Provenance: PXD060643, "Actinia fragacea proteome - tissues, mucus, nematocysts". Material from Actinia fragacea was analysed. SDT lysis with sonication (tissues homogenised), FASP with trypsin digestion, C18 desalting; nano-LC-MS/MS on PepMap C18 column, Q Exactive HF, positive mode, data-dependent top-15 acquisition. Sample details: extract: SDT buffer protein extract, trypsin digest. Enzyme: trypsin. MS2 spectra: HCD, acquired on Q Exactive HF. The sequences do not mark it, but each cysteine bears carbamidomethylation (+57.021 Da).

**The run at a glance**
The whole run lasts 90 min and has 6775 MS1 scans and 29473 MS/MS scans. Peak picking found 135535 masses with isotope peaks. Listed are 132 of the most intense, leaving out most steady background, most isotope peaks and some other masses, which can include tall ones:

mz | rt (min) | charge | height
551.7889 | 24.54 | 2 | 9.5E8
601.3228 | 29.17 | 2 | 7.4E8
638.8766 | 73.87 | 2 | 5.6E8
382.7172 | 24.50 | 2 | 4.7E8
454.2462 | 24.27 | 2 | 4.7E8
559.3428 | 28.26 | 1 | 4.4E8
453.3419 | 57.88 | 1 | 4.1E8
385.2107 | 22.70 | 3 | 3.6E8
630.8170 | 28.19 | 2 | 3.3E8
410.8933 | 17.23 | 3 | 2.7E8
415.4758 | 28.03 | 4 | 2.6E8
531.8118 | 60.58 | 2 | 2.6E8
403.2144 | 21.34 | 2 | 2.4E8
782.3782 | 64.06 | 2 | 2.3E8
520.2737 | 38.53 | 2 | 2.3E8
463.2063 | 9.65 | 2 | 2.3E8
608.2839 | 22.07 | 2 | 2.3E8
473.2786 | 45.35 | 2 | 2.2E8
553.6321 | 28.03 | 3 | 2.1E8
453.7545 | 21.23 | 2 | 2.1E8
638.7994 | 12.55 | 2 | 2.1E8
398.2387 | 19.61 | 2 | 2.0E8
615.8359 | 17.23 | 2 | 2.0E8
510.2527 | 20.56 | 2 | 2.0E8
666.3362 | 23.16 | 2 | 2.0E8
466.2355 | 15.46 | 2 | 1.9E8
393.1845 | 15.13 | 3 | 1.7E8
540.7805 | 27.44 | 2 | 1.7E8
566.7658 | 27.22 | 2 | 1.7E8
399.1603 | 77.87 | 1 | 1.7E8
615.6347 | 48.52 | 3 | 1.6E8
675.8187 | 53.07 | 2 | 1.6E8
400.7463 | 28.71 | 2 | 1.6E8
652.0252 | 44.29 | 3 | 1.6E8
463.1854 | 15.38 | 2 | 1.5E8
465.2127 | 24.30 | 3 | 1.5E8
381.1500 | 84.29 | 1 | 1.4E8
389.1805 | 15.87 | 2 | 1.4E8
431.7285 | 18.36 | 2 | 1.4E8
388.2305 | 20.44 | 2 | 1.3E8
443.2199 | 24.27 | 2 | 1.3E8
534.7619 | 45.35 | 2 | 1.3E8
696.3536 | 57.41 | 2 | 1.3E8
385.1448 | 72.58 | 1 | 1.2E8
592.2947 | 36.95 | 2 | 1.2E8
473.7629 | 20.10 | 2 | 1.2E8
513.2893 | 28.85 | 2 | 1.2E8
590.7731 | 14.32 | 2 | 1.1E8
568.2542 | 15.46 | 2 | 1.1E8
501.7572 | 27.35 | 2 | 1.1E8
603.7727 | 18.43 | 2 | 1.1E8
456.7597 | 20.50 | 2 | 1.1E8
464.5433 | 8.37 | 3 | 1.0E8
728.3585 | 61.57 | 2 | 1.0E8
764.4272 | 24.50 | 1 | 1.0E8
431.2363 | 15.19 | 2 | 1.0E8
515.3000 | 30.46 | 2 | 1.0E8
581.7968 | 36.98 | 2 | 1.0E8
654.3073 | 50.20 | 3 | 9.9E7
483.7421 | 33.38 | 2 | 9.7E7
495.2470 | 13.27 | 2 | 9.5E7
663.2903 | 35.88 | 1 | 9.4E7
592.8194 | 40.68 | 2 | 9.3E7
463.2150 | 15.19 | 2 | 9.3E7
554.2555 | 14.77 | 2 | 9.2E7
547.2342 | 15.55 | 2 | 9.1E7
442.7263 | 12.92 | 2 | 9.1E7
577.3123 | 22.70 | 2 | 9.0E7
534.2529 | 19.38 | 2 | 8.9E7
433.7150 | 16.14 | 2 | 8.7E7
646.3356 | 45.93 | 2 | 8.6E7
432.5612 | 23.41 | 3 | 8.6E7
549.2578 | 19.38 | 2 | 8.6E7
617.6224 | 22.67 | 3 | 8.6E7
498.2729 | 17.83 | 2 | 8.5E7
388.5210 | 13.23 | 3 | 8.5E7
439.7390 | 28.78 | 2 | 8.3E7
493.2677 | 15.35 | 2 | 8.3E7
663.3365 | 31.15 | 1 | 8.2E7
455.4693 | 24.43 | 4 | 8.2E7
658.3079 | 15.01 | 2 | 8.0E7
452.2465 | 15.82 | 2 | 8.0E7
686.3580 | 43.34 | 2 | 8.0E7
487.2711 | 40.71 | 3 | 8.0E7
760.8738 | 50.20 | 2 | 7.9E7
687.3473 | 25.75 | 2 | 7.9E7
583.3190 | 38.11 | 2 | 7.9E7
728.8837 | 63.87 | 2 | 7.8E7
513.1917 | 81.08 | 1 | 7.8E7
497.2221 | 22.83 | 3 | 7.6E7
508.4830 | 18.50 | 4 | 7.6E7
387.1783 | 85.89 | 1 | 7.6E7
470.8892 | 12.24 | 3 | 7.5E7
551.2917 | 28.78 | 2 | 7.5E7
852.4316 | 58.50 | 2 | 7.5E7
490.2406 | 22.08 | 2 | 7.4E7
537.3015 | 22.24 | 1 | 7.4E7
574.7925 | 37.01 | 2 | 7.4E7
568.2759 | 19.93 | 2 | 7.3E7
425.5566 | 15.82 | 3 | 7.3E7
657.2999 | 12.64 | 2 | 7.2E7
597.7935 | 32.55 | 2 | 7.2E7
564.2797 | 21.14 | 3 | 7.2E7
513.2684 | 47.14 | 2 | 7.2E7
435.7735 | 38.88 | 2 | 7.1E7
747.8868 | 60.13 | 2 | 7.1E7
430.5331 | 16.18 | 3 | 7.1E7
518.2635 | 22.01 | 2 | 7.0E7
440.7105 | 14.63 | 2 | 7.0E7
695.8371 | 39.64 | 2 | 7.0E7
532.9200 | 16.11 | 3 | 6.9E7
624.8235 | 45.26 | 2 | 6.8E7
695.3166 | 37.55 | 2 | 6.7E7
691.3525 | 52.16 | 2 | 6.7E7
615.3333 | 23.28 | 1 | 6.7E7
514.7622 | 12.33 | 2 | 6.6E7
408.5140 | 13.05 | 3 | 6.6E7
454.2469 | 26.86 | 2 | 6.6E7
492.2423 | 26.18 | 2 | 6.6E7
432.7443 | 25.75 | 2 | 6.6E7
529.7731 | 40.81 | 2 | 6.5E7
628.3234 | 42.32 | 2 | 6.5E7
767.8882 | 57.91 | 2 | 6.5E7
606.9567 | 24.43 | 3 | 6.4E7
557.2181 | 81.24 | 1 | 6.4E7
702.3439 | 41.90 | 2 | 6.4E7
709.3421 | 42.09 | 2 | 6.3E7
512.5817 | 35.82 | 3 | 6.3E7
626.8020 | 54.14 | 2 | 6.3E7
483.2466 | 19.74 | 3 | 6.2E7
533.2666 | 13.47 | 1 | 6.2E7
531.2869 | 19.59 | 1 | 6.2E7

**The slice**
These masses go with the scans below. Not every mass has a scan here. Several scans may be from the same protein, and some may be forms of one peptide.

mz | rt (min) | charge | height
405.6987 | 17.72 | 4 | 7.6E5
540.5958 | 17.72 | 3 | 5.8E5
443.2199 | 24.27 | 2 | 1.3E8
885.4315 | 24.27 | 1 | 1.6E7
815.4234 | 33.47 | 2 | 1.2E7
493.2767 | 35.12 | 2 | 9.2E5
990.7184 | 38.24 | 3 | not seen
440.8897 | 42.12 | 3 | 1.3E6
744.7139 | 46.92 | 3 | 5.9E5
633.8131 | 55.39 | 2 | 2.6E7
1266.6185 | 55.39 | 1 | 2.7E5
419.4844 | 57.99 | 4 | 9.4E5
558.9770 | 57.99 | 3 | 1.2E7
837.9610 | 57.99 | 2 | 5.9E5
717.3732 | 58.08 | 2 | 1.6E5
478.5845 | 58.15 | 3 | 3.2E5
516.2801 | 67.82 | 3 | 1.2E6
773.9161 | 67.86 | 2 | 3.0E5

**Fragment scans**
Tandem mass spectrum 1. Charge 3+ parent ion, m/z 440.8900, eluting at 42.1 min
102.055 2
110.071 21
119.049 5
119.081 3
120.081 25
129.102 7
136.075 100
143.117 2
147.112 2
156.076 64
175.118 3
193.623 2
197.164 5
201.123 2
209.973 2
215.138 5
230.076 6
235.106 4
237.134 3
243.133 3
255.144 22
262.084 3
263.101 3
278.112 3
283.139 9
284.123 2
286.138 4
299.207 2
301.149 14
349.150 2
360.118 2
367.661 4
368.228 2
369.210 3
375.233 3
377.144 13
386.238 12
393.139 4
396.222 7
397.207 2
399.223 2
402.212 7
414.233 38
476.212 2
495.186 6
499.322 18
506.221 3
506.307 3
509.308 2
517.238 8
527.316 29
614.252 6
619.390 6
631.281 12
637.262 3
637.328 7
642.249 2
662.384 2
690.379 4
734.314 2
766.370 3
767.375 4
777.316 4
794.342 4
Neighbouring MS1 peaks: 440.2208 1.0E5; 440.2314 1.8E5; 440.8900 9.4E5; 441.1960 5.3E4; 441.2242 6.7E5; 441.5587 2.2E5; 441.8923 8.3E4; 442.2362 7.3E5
Proposed sequence: KGDILYNDFVH 99%
Source protein: Myosin regulatory light polypeptide 9-like (LOC116288977, A0A6P8H882, Actinia tenebrosa)
Interpreted peaks: 156.08 is y1 | 255.14 is y2 | 402.21 is y3 | 517.24 is y4 | 631.28 is y5 | 794.34 is y6 | 301.15 is b3 | 414.23 is b4 | 527.32 is b5 | 690.38 is b6 | 237.13 is y2-H2O | 614.25 is y5-NH3 | 777.32 is y6-NH3 | 283.14 is b3-H2O | 284.12 is b3-NH3 | 396.22 is b4-H2O | 397.21 is b4-NH3 | 509.31 is b5-H2O | 386.24 is a4 | 499.32 is a5 | 662.38 is a6 | 230.08 is int(ND) | 235.11 is int(DF-CO) | 263.10 is int(DF) | 278.11 is int(YN) | 286.14 is int(GDI) | 377.14 is int(NDF) | 393.14 is int(YND) | 399.22 is int(GDIL) | 476.21 is int(NDFV) | 506.22 is int(LYND) | 110.07 is Imm-H | 120.08 is Imm-F | 136.08 is Imm-Y

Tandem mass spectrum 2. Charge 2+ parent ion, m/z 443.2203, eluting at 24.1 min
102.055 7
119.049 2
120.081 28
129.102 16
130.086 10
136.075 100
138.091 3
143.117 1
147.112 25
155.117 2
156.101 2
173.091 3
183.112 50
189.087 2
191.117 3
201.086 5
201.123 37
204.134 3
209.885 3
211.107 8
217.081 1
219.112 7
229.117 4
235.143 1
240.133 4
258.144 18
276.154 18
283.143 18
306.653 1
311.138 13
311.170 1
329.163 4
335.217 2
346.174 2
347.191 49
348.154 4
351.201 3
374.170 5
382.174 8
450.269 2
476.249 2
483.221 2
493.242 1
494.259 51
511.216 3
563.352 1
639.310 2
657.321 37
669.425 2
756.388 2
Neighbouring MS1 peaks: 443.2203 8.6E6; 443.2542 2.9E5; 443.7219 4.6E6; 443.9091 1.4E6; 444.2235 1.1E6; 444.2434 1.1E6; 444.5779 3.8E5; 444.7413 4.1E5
Proposed sequence: EVYFAEK 99%
Source protein: Cysteine-rich protein 2-like (LOC116297631, A0A6P8I2K4, Actinia tenebrosa)
Interpreted peaks: 147.11 is y1 | 276.15 is y2 | 347.19 is y3 | 494.26 is y4 | 657.32 is y5 | 329.16 is y5²⁺ | 756.39 is y6 | 229.12 is b2 | 129.10 is y1-H2O | 130.09 is y1-NH3 | 258.14 is y2-H2O | 476.25 is y4-H2O | 639.31 is y5-H2O | 211.11 is b2-H2O | 374.17 is b3-H2O | 102.06 is a1 | 201.12 is a2 | 173.09 is int(AE-CO) | 191.12 is int(FA-CO) | 201.09 is int(AE) | 219.11 is int(FA) | 283.14 is int(YF-CO) | 311.14 is int(YF) | 348.15 is int(FAE) | 382.17 is int(YFA) | 511.22 is int(YFAE) | 120.08 is Imm-F | 136.08 is Imm-Y

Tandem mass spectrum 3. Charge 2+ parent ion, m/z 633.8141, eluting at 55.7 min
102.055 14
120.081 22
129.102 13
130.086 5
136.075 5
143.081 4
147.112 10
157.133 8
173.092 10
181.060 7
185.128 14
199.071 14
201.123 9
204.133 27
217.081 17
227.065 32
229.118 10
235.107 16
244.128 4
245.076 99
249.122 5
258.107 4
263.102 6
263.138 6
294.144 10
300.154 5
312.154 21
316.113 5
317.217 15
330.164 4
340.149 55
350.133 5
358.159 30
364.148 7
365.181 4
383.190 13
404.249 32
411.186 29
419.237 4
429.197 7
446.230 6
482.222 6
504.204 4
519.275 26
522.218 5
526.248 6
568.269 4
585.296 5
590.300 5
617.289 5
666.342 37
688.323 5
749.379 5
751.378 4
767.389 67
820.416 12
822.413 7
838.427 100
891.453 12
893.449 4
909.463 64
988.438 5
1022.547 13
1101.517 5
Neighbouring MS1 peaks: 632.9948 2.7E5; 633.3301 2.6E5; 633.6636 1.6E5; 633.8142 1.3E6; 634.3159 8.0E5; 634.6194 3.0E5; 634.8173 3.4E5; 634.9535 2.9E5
Proposed sequence: EDLAATFDSLGK 99%
Source protein: Myosin regulatory light polypeptide 9-like (LOC116288977, A0A6P8H882, Actinia tenebrosa)
Interpreted peaks: 147.11 is y1 | 204.13 is y2 | 317.22 is y3 | 404.25 is y4 | 519.28 is y5 | 666.34 is y6 | 767.39 is y7 | 838.43 is y8 | 909.46 is y9 | 1022.55 is y10 | 245.08 is b2 | 358.16 is b3 | 429.20 is b4 | 129.10 is y1-H2O | 130.09 is y1-NH3 | 749.38 is y7-H2O | 820.42 is y8-H2O | 891.45 is y9-H2O | 446.23 is y9-H2O²⁺ | 227.07 is b2-H2O | 340.15 is b3-H2O | 411.19 is b4-H2O | 482.22 is b5-H2O | 102.06 is a1 | 217.08 is a2 | 330.16 is a3 | 143.08 is int(AA) | 157.13 is int(LA-CO) | 173.09 is int(AT) | 185.13 is int(LA) | 201.12 is int(SL) | 229.12 is int(DL) | 235.11 is int(FD-CO) | 244.13 is int(AAT) | 249.12 is int(TF) | 263.10 is int(FD) | 300.15 is int(DLA) | 350.13 is int(FDS) | 364.15 is int(TFD) | 120.08 is Imm-F

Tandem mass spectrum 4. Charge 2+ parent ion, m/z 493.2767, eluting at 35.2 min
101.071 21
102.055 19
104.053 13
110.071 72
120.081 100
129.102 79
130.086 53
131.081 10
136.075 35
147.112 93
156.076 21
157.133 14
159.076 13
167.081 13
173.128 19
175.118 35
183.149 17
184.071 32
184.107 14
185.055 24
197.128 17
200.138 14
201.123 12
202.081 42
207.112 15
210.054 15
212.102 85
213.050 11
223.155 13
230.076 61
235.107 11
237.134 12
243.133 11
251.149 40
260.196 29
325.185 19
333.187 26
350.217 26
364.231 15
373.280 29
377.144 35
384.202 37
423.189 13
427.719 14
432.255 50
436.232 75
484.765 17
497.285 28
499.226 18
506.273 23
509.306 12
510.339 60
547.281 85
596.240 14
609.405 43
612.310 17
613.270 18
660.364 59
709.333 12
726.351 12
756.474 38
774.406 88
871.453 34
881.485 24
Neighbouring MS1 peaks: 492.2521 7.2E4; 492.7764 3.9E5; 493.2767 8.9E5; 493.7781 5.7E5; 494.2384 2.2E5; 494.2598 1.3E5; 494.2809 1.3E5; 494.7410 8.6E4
Proposed sequence: NDFVHLIK 99%
Source protein: Myosin regulatory light polypeptide 9-like (LOC116288977, A0A6P8H882, Actinia tenebrosa)
Interpreted peaks: 147.11 is y1 | 260.20 is y2 | 373.28 is y3 | 510.34 is y4 | 609.41 is y5 | 756.47 is y6 | 230.08 is b2 | 377.14 is b3 | 613.27 is b5 | 726.35 is b6 | 129.10 is y1-H2O | 130.09 is y1-NH3 | 213.05 is b2-NH3 | 596.24 is b5-NH3 | 709.33 is b6-NH3 | 202.08 is a2 | 484.77 is precursor-NH3²⁺ | 350.22 is int(VHL) | 364.23 is int(HLI) | 384.20 is int(FVH) | 497.29 is int(FVHL) | 499.23 is int(DFVH) | 110.07 is Imm-H | 120.08 is Imm-F

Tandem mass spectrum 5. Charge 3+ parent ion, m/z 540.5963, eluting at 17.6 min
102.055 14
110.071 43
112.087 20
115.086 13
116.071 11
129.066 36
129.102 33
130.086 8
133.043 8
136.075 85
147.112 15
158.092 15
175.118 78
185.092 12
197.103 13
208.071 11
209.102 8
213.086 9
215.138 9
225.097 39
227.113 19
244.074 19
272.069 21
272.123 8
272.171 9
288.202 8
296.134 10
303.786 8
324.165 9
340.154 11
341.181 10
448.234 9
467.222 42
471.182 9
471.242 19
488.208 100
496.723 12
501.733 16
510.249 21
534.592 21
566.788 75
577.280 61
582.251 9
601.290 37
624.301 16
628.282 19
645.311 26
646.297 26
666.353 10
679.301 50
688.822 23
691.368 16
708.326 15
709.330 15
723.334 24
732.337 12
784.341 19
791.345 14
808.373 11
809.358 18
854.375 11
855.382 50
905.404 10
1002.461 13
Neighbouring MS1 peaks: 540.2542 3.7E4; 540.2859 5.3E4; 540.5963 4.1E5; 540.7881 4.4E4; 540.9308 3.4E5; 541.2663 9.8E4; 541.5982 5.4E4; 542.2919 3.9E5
Proposed sequence: SREDIPSRPDYER 99%
Source protein: Prolactin-releasing peptide receptor-like (LOC116299813, A0A6P8IDL1, Actinia tenebrosa)
Interpreted peaks: 175.12 is y1 | 467.22 is y3 | 582.25 is y4 | 679.30 is y5 | 340.15 is y5²⁺ | 510.25 is y8²⁺ | 566.79 is y9²⁺ | 624.30 is y10²⁺ | 688.82 is y11²⁺ | 488.21 is b4 | 601.29 is b5 | 471.24 is b8²⁺ | 577.28 is b10²⁺ | 723.33 is b12²⁺ | 158.09 is y1-NH3 | 905.40 is y7-NH3 | 1002.46 is y8-NH3 | 501.73 is y8-NH3²⁺ | 227.11 is b2-NH3 | 471.18 is b4-NH3 | 534.59 is precursor-H2O³⁺ | 185.09 is int(PS) | 213.09 is int(PD) | 102.06 is Imm-E | 112.09 is Imm-R-NH3 | 136.08 is Imm-Y

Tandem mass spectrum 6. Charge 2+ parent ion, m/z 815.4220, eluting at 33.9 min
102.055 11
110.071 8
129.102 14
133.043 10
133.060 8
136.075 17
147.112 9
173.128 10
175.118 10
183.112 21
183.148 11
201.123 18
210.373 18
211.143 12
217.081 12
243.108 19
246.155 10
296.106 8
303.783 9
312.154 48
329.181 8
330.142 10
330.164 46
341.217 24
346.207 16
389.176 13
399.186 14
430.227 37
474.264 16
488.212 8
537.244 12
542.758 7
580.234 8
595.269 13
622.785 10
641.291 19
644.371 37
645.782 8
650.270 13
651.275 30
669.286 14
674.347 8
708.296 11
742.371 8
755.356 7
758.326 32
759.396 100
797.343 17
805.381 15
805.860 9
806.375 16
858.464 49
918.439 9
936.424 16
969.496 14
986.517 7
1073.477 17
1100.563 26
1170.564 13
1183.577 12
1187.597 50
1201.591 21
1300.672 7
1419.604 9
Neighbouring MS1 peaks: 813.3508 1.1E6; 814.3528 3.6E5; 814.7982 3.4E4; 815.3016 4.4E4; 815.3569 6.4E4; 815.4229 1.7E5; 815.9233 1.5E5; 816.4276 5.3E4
Proposed sequence: unknown

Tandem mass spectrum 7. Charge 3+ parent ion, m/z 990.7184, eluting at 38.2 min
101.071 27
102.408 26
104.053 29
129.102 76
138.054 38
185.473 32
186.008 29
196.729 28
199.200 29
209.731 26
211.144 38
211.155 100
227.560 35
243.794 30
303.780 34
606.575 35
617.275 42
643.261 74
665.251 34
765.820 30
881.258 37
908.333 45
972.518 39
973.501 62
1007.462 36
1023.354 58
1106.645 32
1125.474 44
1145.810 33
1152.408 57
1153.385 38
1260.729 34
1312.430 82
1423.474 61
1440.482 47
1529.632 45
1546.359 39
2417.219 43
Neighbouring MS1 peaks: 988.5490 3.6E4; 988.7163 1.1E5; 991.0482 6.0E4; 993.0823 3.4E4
Proposed sequence: KVTDSAM(ox)FDNCMLKCEDDQDNCEK as its M+1 isotope 70% / KVTDSAM(ox)FDN(deam)CMLKCEDDQDNCEK 20%
Deamidation and a 13C precursor both add about 1 Da.
Source protein: Uncharacterized protein LOC116307697 (LOC116307697, A0A6P8J2R6, Actinia tenebrosa)
Interpreted peaks for the leading candidate: 665.25 is y5 | 908.33 is y7 | 1023.35 is y8 | 1152.41 is y9 | 1312.43 is y10 | 1125.47 is b10 | 643.26 is b11²⁺ | 1529.63 is b13 | 129.10 is y1-H2O | 1423.47 is y11-NH3 | 211.14 is b2-NH3 | 101.07 is Imm-Q | 104.05 is Imm-M

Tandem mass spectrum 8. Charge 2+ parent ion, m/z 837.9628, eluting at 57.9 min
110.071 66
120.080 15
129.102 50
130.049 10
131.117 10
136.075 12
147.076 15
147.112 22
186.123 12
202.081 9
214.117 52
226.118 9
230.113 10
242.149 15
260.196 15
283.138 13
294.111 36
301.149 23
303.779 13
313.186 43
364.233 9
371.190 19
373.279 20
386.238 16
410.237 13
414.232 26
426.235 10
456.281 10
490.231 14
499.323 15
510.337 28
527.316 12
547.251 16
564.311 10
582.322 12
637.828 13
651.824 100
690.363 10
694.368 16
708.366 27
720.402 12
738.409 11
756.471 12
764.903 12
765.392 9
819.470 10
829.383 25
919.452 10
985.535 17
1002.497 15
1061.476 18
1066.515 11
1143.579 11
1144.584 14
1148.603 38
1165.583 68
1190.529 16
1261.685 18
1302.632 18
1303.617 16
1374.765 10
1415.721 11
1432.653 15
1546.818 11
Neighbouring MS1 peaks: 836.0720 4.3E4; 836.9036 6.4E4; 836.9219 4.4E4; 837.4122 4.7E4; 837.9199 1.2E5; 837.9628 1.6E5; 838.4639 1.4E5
Against scan 1, the neutral mass is about 354.26 Da heavier. The peaks in common include that scan's b3, b4 and b5. Moved by the same mass: that scan's y1 to 510.34 (y4 here), y3 to 756.47 (y6 here), y5 to 985.54 (y8 here), y6 to 1148.60 (y9 here).
Proposed sequence: KGDILYNDFVHLIK 99%
Source protein: Myosin regulatory light polypeptide 9-like (LOC116288977, A0A6P8H882, Actinia tenebrosa)
Interpreted peaks: 147.11 is y1 | 260.20 is y2 | 373.28 is y3 | 510.34 is y4 | 756.47 is y6 | 985.54 is y8 | 1148.60 is y9 | 1261.69 is y10 | 1374.77 is y11 | 1546.82 is y13 | 186.12 is b2 | 301.15 is b3 | 414.23 is b4 | 527.32 is b5 | 919.45 is b8 | 1066.52 is b9 | 1165.58 is b10 | 1302.63 is b11 | 651.82 is b11²⁺ | 1415.72 is b12 | 708.37 is b12²⁺ | 764.90 is b13²⁺ | 129.10 is y1-H2O | 765.39 is y13-NH3²⁺ | 283.14 is b3-H2O | 386.24 is a4 | 499.32 is a5 | 364.23 is int(HLI) | 110.07 is Imm-H | 120.08 is Imm-F | 136.08 is Imm-Y

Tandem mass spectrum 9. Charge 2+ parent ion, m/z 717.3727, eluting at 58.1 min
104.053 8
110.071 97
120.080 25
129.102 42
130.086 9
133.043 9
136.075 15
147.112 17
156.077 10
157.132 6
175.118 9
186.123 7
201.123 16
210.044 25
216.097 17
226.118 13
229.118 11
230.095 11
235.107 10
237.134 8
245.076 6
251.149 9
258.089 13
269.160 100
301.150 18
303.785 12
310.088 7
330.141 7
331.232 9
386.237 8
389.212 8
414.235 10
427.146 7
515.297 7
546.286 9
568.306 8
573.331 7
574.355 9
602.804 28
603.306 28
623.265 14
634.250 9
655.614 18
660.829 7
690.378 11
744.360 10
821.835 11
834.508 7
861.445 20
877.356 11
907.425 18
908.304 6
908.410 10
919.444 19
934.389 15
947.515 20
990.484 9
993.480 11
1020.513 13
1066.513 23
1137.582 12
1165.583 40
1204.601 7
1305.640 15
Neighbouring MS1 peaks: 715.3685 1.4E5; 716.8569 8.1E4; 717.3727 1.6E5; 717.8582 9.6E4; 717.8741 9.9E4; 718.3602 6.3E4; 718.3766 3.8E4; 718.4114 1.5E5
Against scan 1, the neutral mass is about 113.08 Da heavier. Shared peaks include scan 1's b3, b4 and b6. Moved by the same mass: that scan's y1 to 269.16 (y2 here), y3 to 515.30 (y4 here), y5 to 744.36 (y6 here), y6 to 907.43 (y7 here).
Proposed sequence: KGDILYNDFVHL 99%
Source protein: Myosin regulatory light polypeptide 9-like (LOC116288977, A0A6P8H882, Actinia tenebrosa)
Interpreted peaks: 269.16 is y2 | 515.30 is y4 | 744.36 is y6 | 907.43 is y7 | 1020.51 is y8 | 1305.64 is y11 | 186.12 is b2 | 301.15 is b3 | 414.24 is b4 | 690.38 is b6 | 919.44 is b8 | 1066.51 is b9 | 1165.58 is b10 | 251.15 is y2-H2O | 386.24 is a4 | 1137.58 is a10 | 201.12 is int(DI-CO) | 229.12 is int(DI) | 237.13 is int(VH) | 110.07 is Imm-H | 120.08 is Imm-F | 136.08 is Imm-Y

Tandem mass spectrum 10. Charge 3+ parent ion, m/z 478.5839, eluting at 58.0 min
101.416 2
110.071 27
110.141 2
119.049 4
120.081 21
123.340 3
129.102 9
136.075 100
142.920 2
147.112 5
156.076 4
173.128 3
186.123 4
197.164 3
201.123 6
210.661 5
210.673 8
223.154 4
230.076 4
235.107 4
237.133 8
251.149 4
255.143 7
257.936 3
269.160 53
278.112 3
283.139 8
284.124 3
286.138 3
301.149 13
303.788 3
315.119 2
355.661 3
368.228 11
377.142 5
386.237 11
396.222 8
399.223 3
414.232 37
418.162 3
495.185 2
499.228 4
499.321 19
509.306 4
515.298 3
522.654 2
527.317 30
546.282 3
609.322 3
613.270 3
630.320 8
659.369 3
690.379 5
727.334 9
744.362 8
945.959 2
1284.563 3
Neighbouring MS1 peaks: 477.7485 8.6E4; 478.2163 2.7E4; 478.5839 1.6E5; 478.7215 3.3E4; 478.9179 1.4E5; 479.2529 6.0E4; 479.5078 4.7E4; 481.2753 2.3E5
The same neutral mass as scan 9, at another charge and at about the same time. The peaks in common include scan 9's b2, b3, b4, b6, y2, y4 and y6.
Proposed sequence: KGDILYNDFVHL 99%
Source protein: Myosin regulatory light polypeptide 9-like (LOC116288977, A0A6P8H882, Actinia tenebrosa)
Interpreted peaks: 269.16 is y2 | 368.23 is y3 | 515.30 is y4 | 630.32 is y5 | 744.36 is y6 | 186.12 is b2 | 301.15 is b3 | 414.23 is b4 | 527.32 is b5 | 690.38 is b6 | 251.15 is y2-H2O | 727.33 is y6-NH3 | 283.14 is b3-H2O | 284.12 is b3-NH3 | 396.22 is b4-H2O | 509.31 is b5-H2O | 386.24 is a4 | 499.32 is a5 | 230.08 is int(ND) | 237.13 is int(VH) | 278.11 is int(YN) | 286.14 is int(GDI) | 377.14 is int(NDF) | 399.22 is int(GDIL) | 499.23 is int(DFVH) | 110.07 is Imm-H | 120.08 is Imm-F | 136.08 is Imm-Y

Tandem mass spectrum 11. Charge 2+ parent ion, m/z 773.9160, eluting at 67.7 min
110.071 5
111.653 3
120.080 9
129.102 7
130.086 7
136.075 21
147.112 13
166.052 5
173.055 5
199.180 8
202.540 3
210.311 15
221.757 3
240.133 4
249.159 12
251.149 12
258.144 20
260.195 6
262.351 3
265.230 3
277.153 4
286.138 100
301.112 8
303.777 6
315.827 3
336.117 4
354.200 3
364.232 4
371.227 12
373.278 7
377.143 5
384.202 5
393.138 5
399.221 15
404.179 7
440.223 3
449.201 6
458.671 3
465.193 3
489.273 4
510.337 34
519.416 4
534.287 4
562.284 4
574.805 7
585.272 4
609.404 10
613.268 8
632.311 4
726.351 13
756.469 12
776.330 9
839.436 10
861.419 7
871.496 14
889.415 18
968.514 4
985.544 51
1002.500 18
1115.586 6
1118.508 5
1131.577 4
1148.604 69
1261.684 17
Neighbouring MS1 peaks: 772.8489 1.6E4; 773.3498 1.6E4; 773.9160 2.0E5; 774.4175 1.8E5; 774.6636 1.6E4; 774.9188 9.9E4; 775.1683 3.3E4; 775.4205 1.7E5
Against scan 8, this peptide measures about 128.09 Da lighter. Recurring here: that scan's y1, y2, y3, y4, y6, y8, y9 and y10. Shifted by that mass: scan 8's b3 to 173.06 (b2 here), b4 to 286.14 (b3 here), b5 to 399.22 (b4 here).
Proposed sequence: GDILYNDFVHLIK 99%
Source protein: Myosin regulatory light polypeptide 9-like (LOC116288977, A0A6P8H882, Actinia tenebrosa)
Interpreted peaks: 147.11 is y1 | 260.20 is y2 | 373.28 is y3 | 510.34 is y4 | 609.40 is y5 | 756.47 is y6 | 871.50 is y7 | 985.54 is y8 | 1148.60 is y9 | 574.81 is y9²⁺ | 1261.68 is y10 | 173.06 is b2 | 286.14 is b3 | 399.22 is b4 | 562.28 is b5 | 129.10 is y1-H2O | 130.09 is y1-NH3 | 968.51 is y8-NH3 | 1131.58 is y9-NH3 | 258.14 is a3 | 371.23 is a4 | 534.29 is a5 | 249.16 is int(LY-CO) | 251.15 is int(HL) | 277.15 is int(LY) | 364.23 is int(HLI) | 377.14 is int(NDF) | 384.20 is int(FVH) | 393.14 is int(YND) | 110.07 is Imm-H | 120.08 is Imm-F | 136.08 is Imm-Y

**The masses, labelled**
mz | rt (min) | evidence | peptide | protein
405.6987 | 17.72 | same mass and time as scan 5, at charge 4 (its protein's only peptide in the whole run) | SREDIPSRPDYER | Prolactin-releasing peptide receptor-like (A0A6P8IDL1) (rests on one peptide)
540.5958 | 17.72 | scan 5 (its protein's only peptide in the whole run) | SREDIPSRPDYER | Prolactin-releasing peptide receptor-like (A0A6P8IDL1) (rests on one peptide)
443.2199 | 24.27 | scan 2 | EVYFAEK | Cysteine-rich protein 2-like (A0A6P8I2K4)
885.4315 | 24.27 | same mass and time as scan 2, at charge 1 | EVYFAEK | Cysteine-rich protein 2-like (A0A6P8I2K4)
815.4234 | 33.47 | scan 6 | no label | -
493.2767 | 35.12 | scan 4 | NDFVHLIK | Myosin regulatory light polypeptide 9-like (A0A6P8H882)
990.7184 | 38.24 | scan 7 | KVTDSAM(ox)FDNCMLKCEDDQDNCEK as its M+1 isotope (uncertain) | Uncharacterized protein LOC116307697 (A0A6P8J2R6)
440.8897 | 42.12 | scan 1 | KGDILYNDFVH | Myosin regulatory light polypeptide 9-like (A0A6P8H882)
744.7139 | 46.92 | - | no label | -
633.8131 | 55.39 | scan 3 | EDLAATFDSLGK | Myosin regulatory light polypeptide 9-like (A0A6P8H882)
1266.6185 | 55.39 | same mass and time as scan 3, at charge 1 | EDLAATFDSLGK | Myosin regulatory light polypeptide 9-like (A0A6P8H882)
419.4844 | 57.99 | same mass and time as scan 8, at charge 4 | KGDILYNDFVHLIK | Myosin regulatory light polypeptide 9-like (A0A6P8H882)
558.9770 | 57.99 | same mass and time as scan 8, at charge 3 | KGDILYNDFVHLIK | Myosin regulatory light polypeptide 9-like (A0A6P8H882)
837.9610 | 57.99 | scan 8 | KGDILYNDFVHLIK | Myosin regulatory light polypeptide 9-like (A0A6P8H882)
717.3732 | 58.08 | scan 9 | KGDILYNDFVHL | Myosin regulatory light polypeptide 9-like (A0A6P8H882)
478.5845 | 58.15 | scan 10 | KGDILYNDFVHL | Myosin regulatory light polypeptide 9-like (A0A6P8H882)
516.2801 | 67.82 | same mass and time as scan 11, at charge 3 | GDILYNDFVHLIK | Myosin regulatory light polypeptide 9-like (A0A6P8H882)
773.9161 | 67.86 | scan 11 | GDILYNDFVHLIK | Myosin regulatory light polypeptide 9-like (A0A6P8H882)

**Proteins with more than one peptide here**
- Scans 1, 3, 4, 8, 9, 10 and 11: 6 peptides of Myosin regulatory light polypeptide 9-like (LOC116288977, A0A6P8H882, Actinia tenebrosa). These scans cover residues 54-65 and 153-166 of its 172 residues.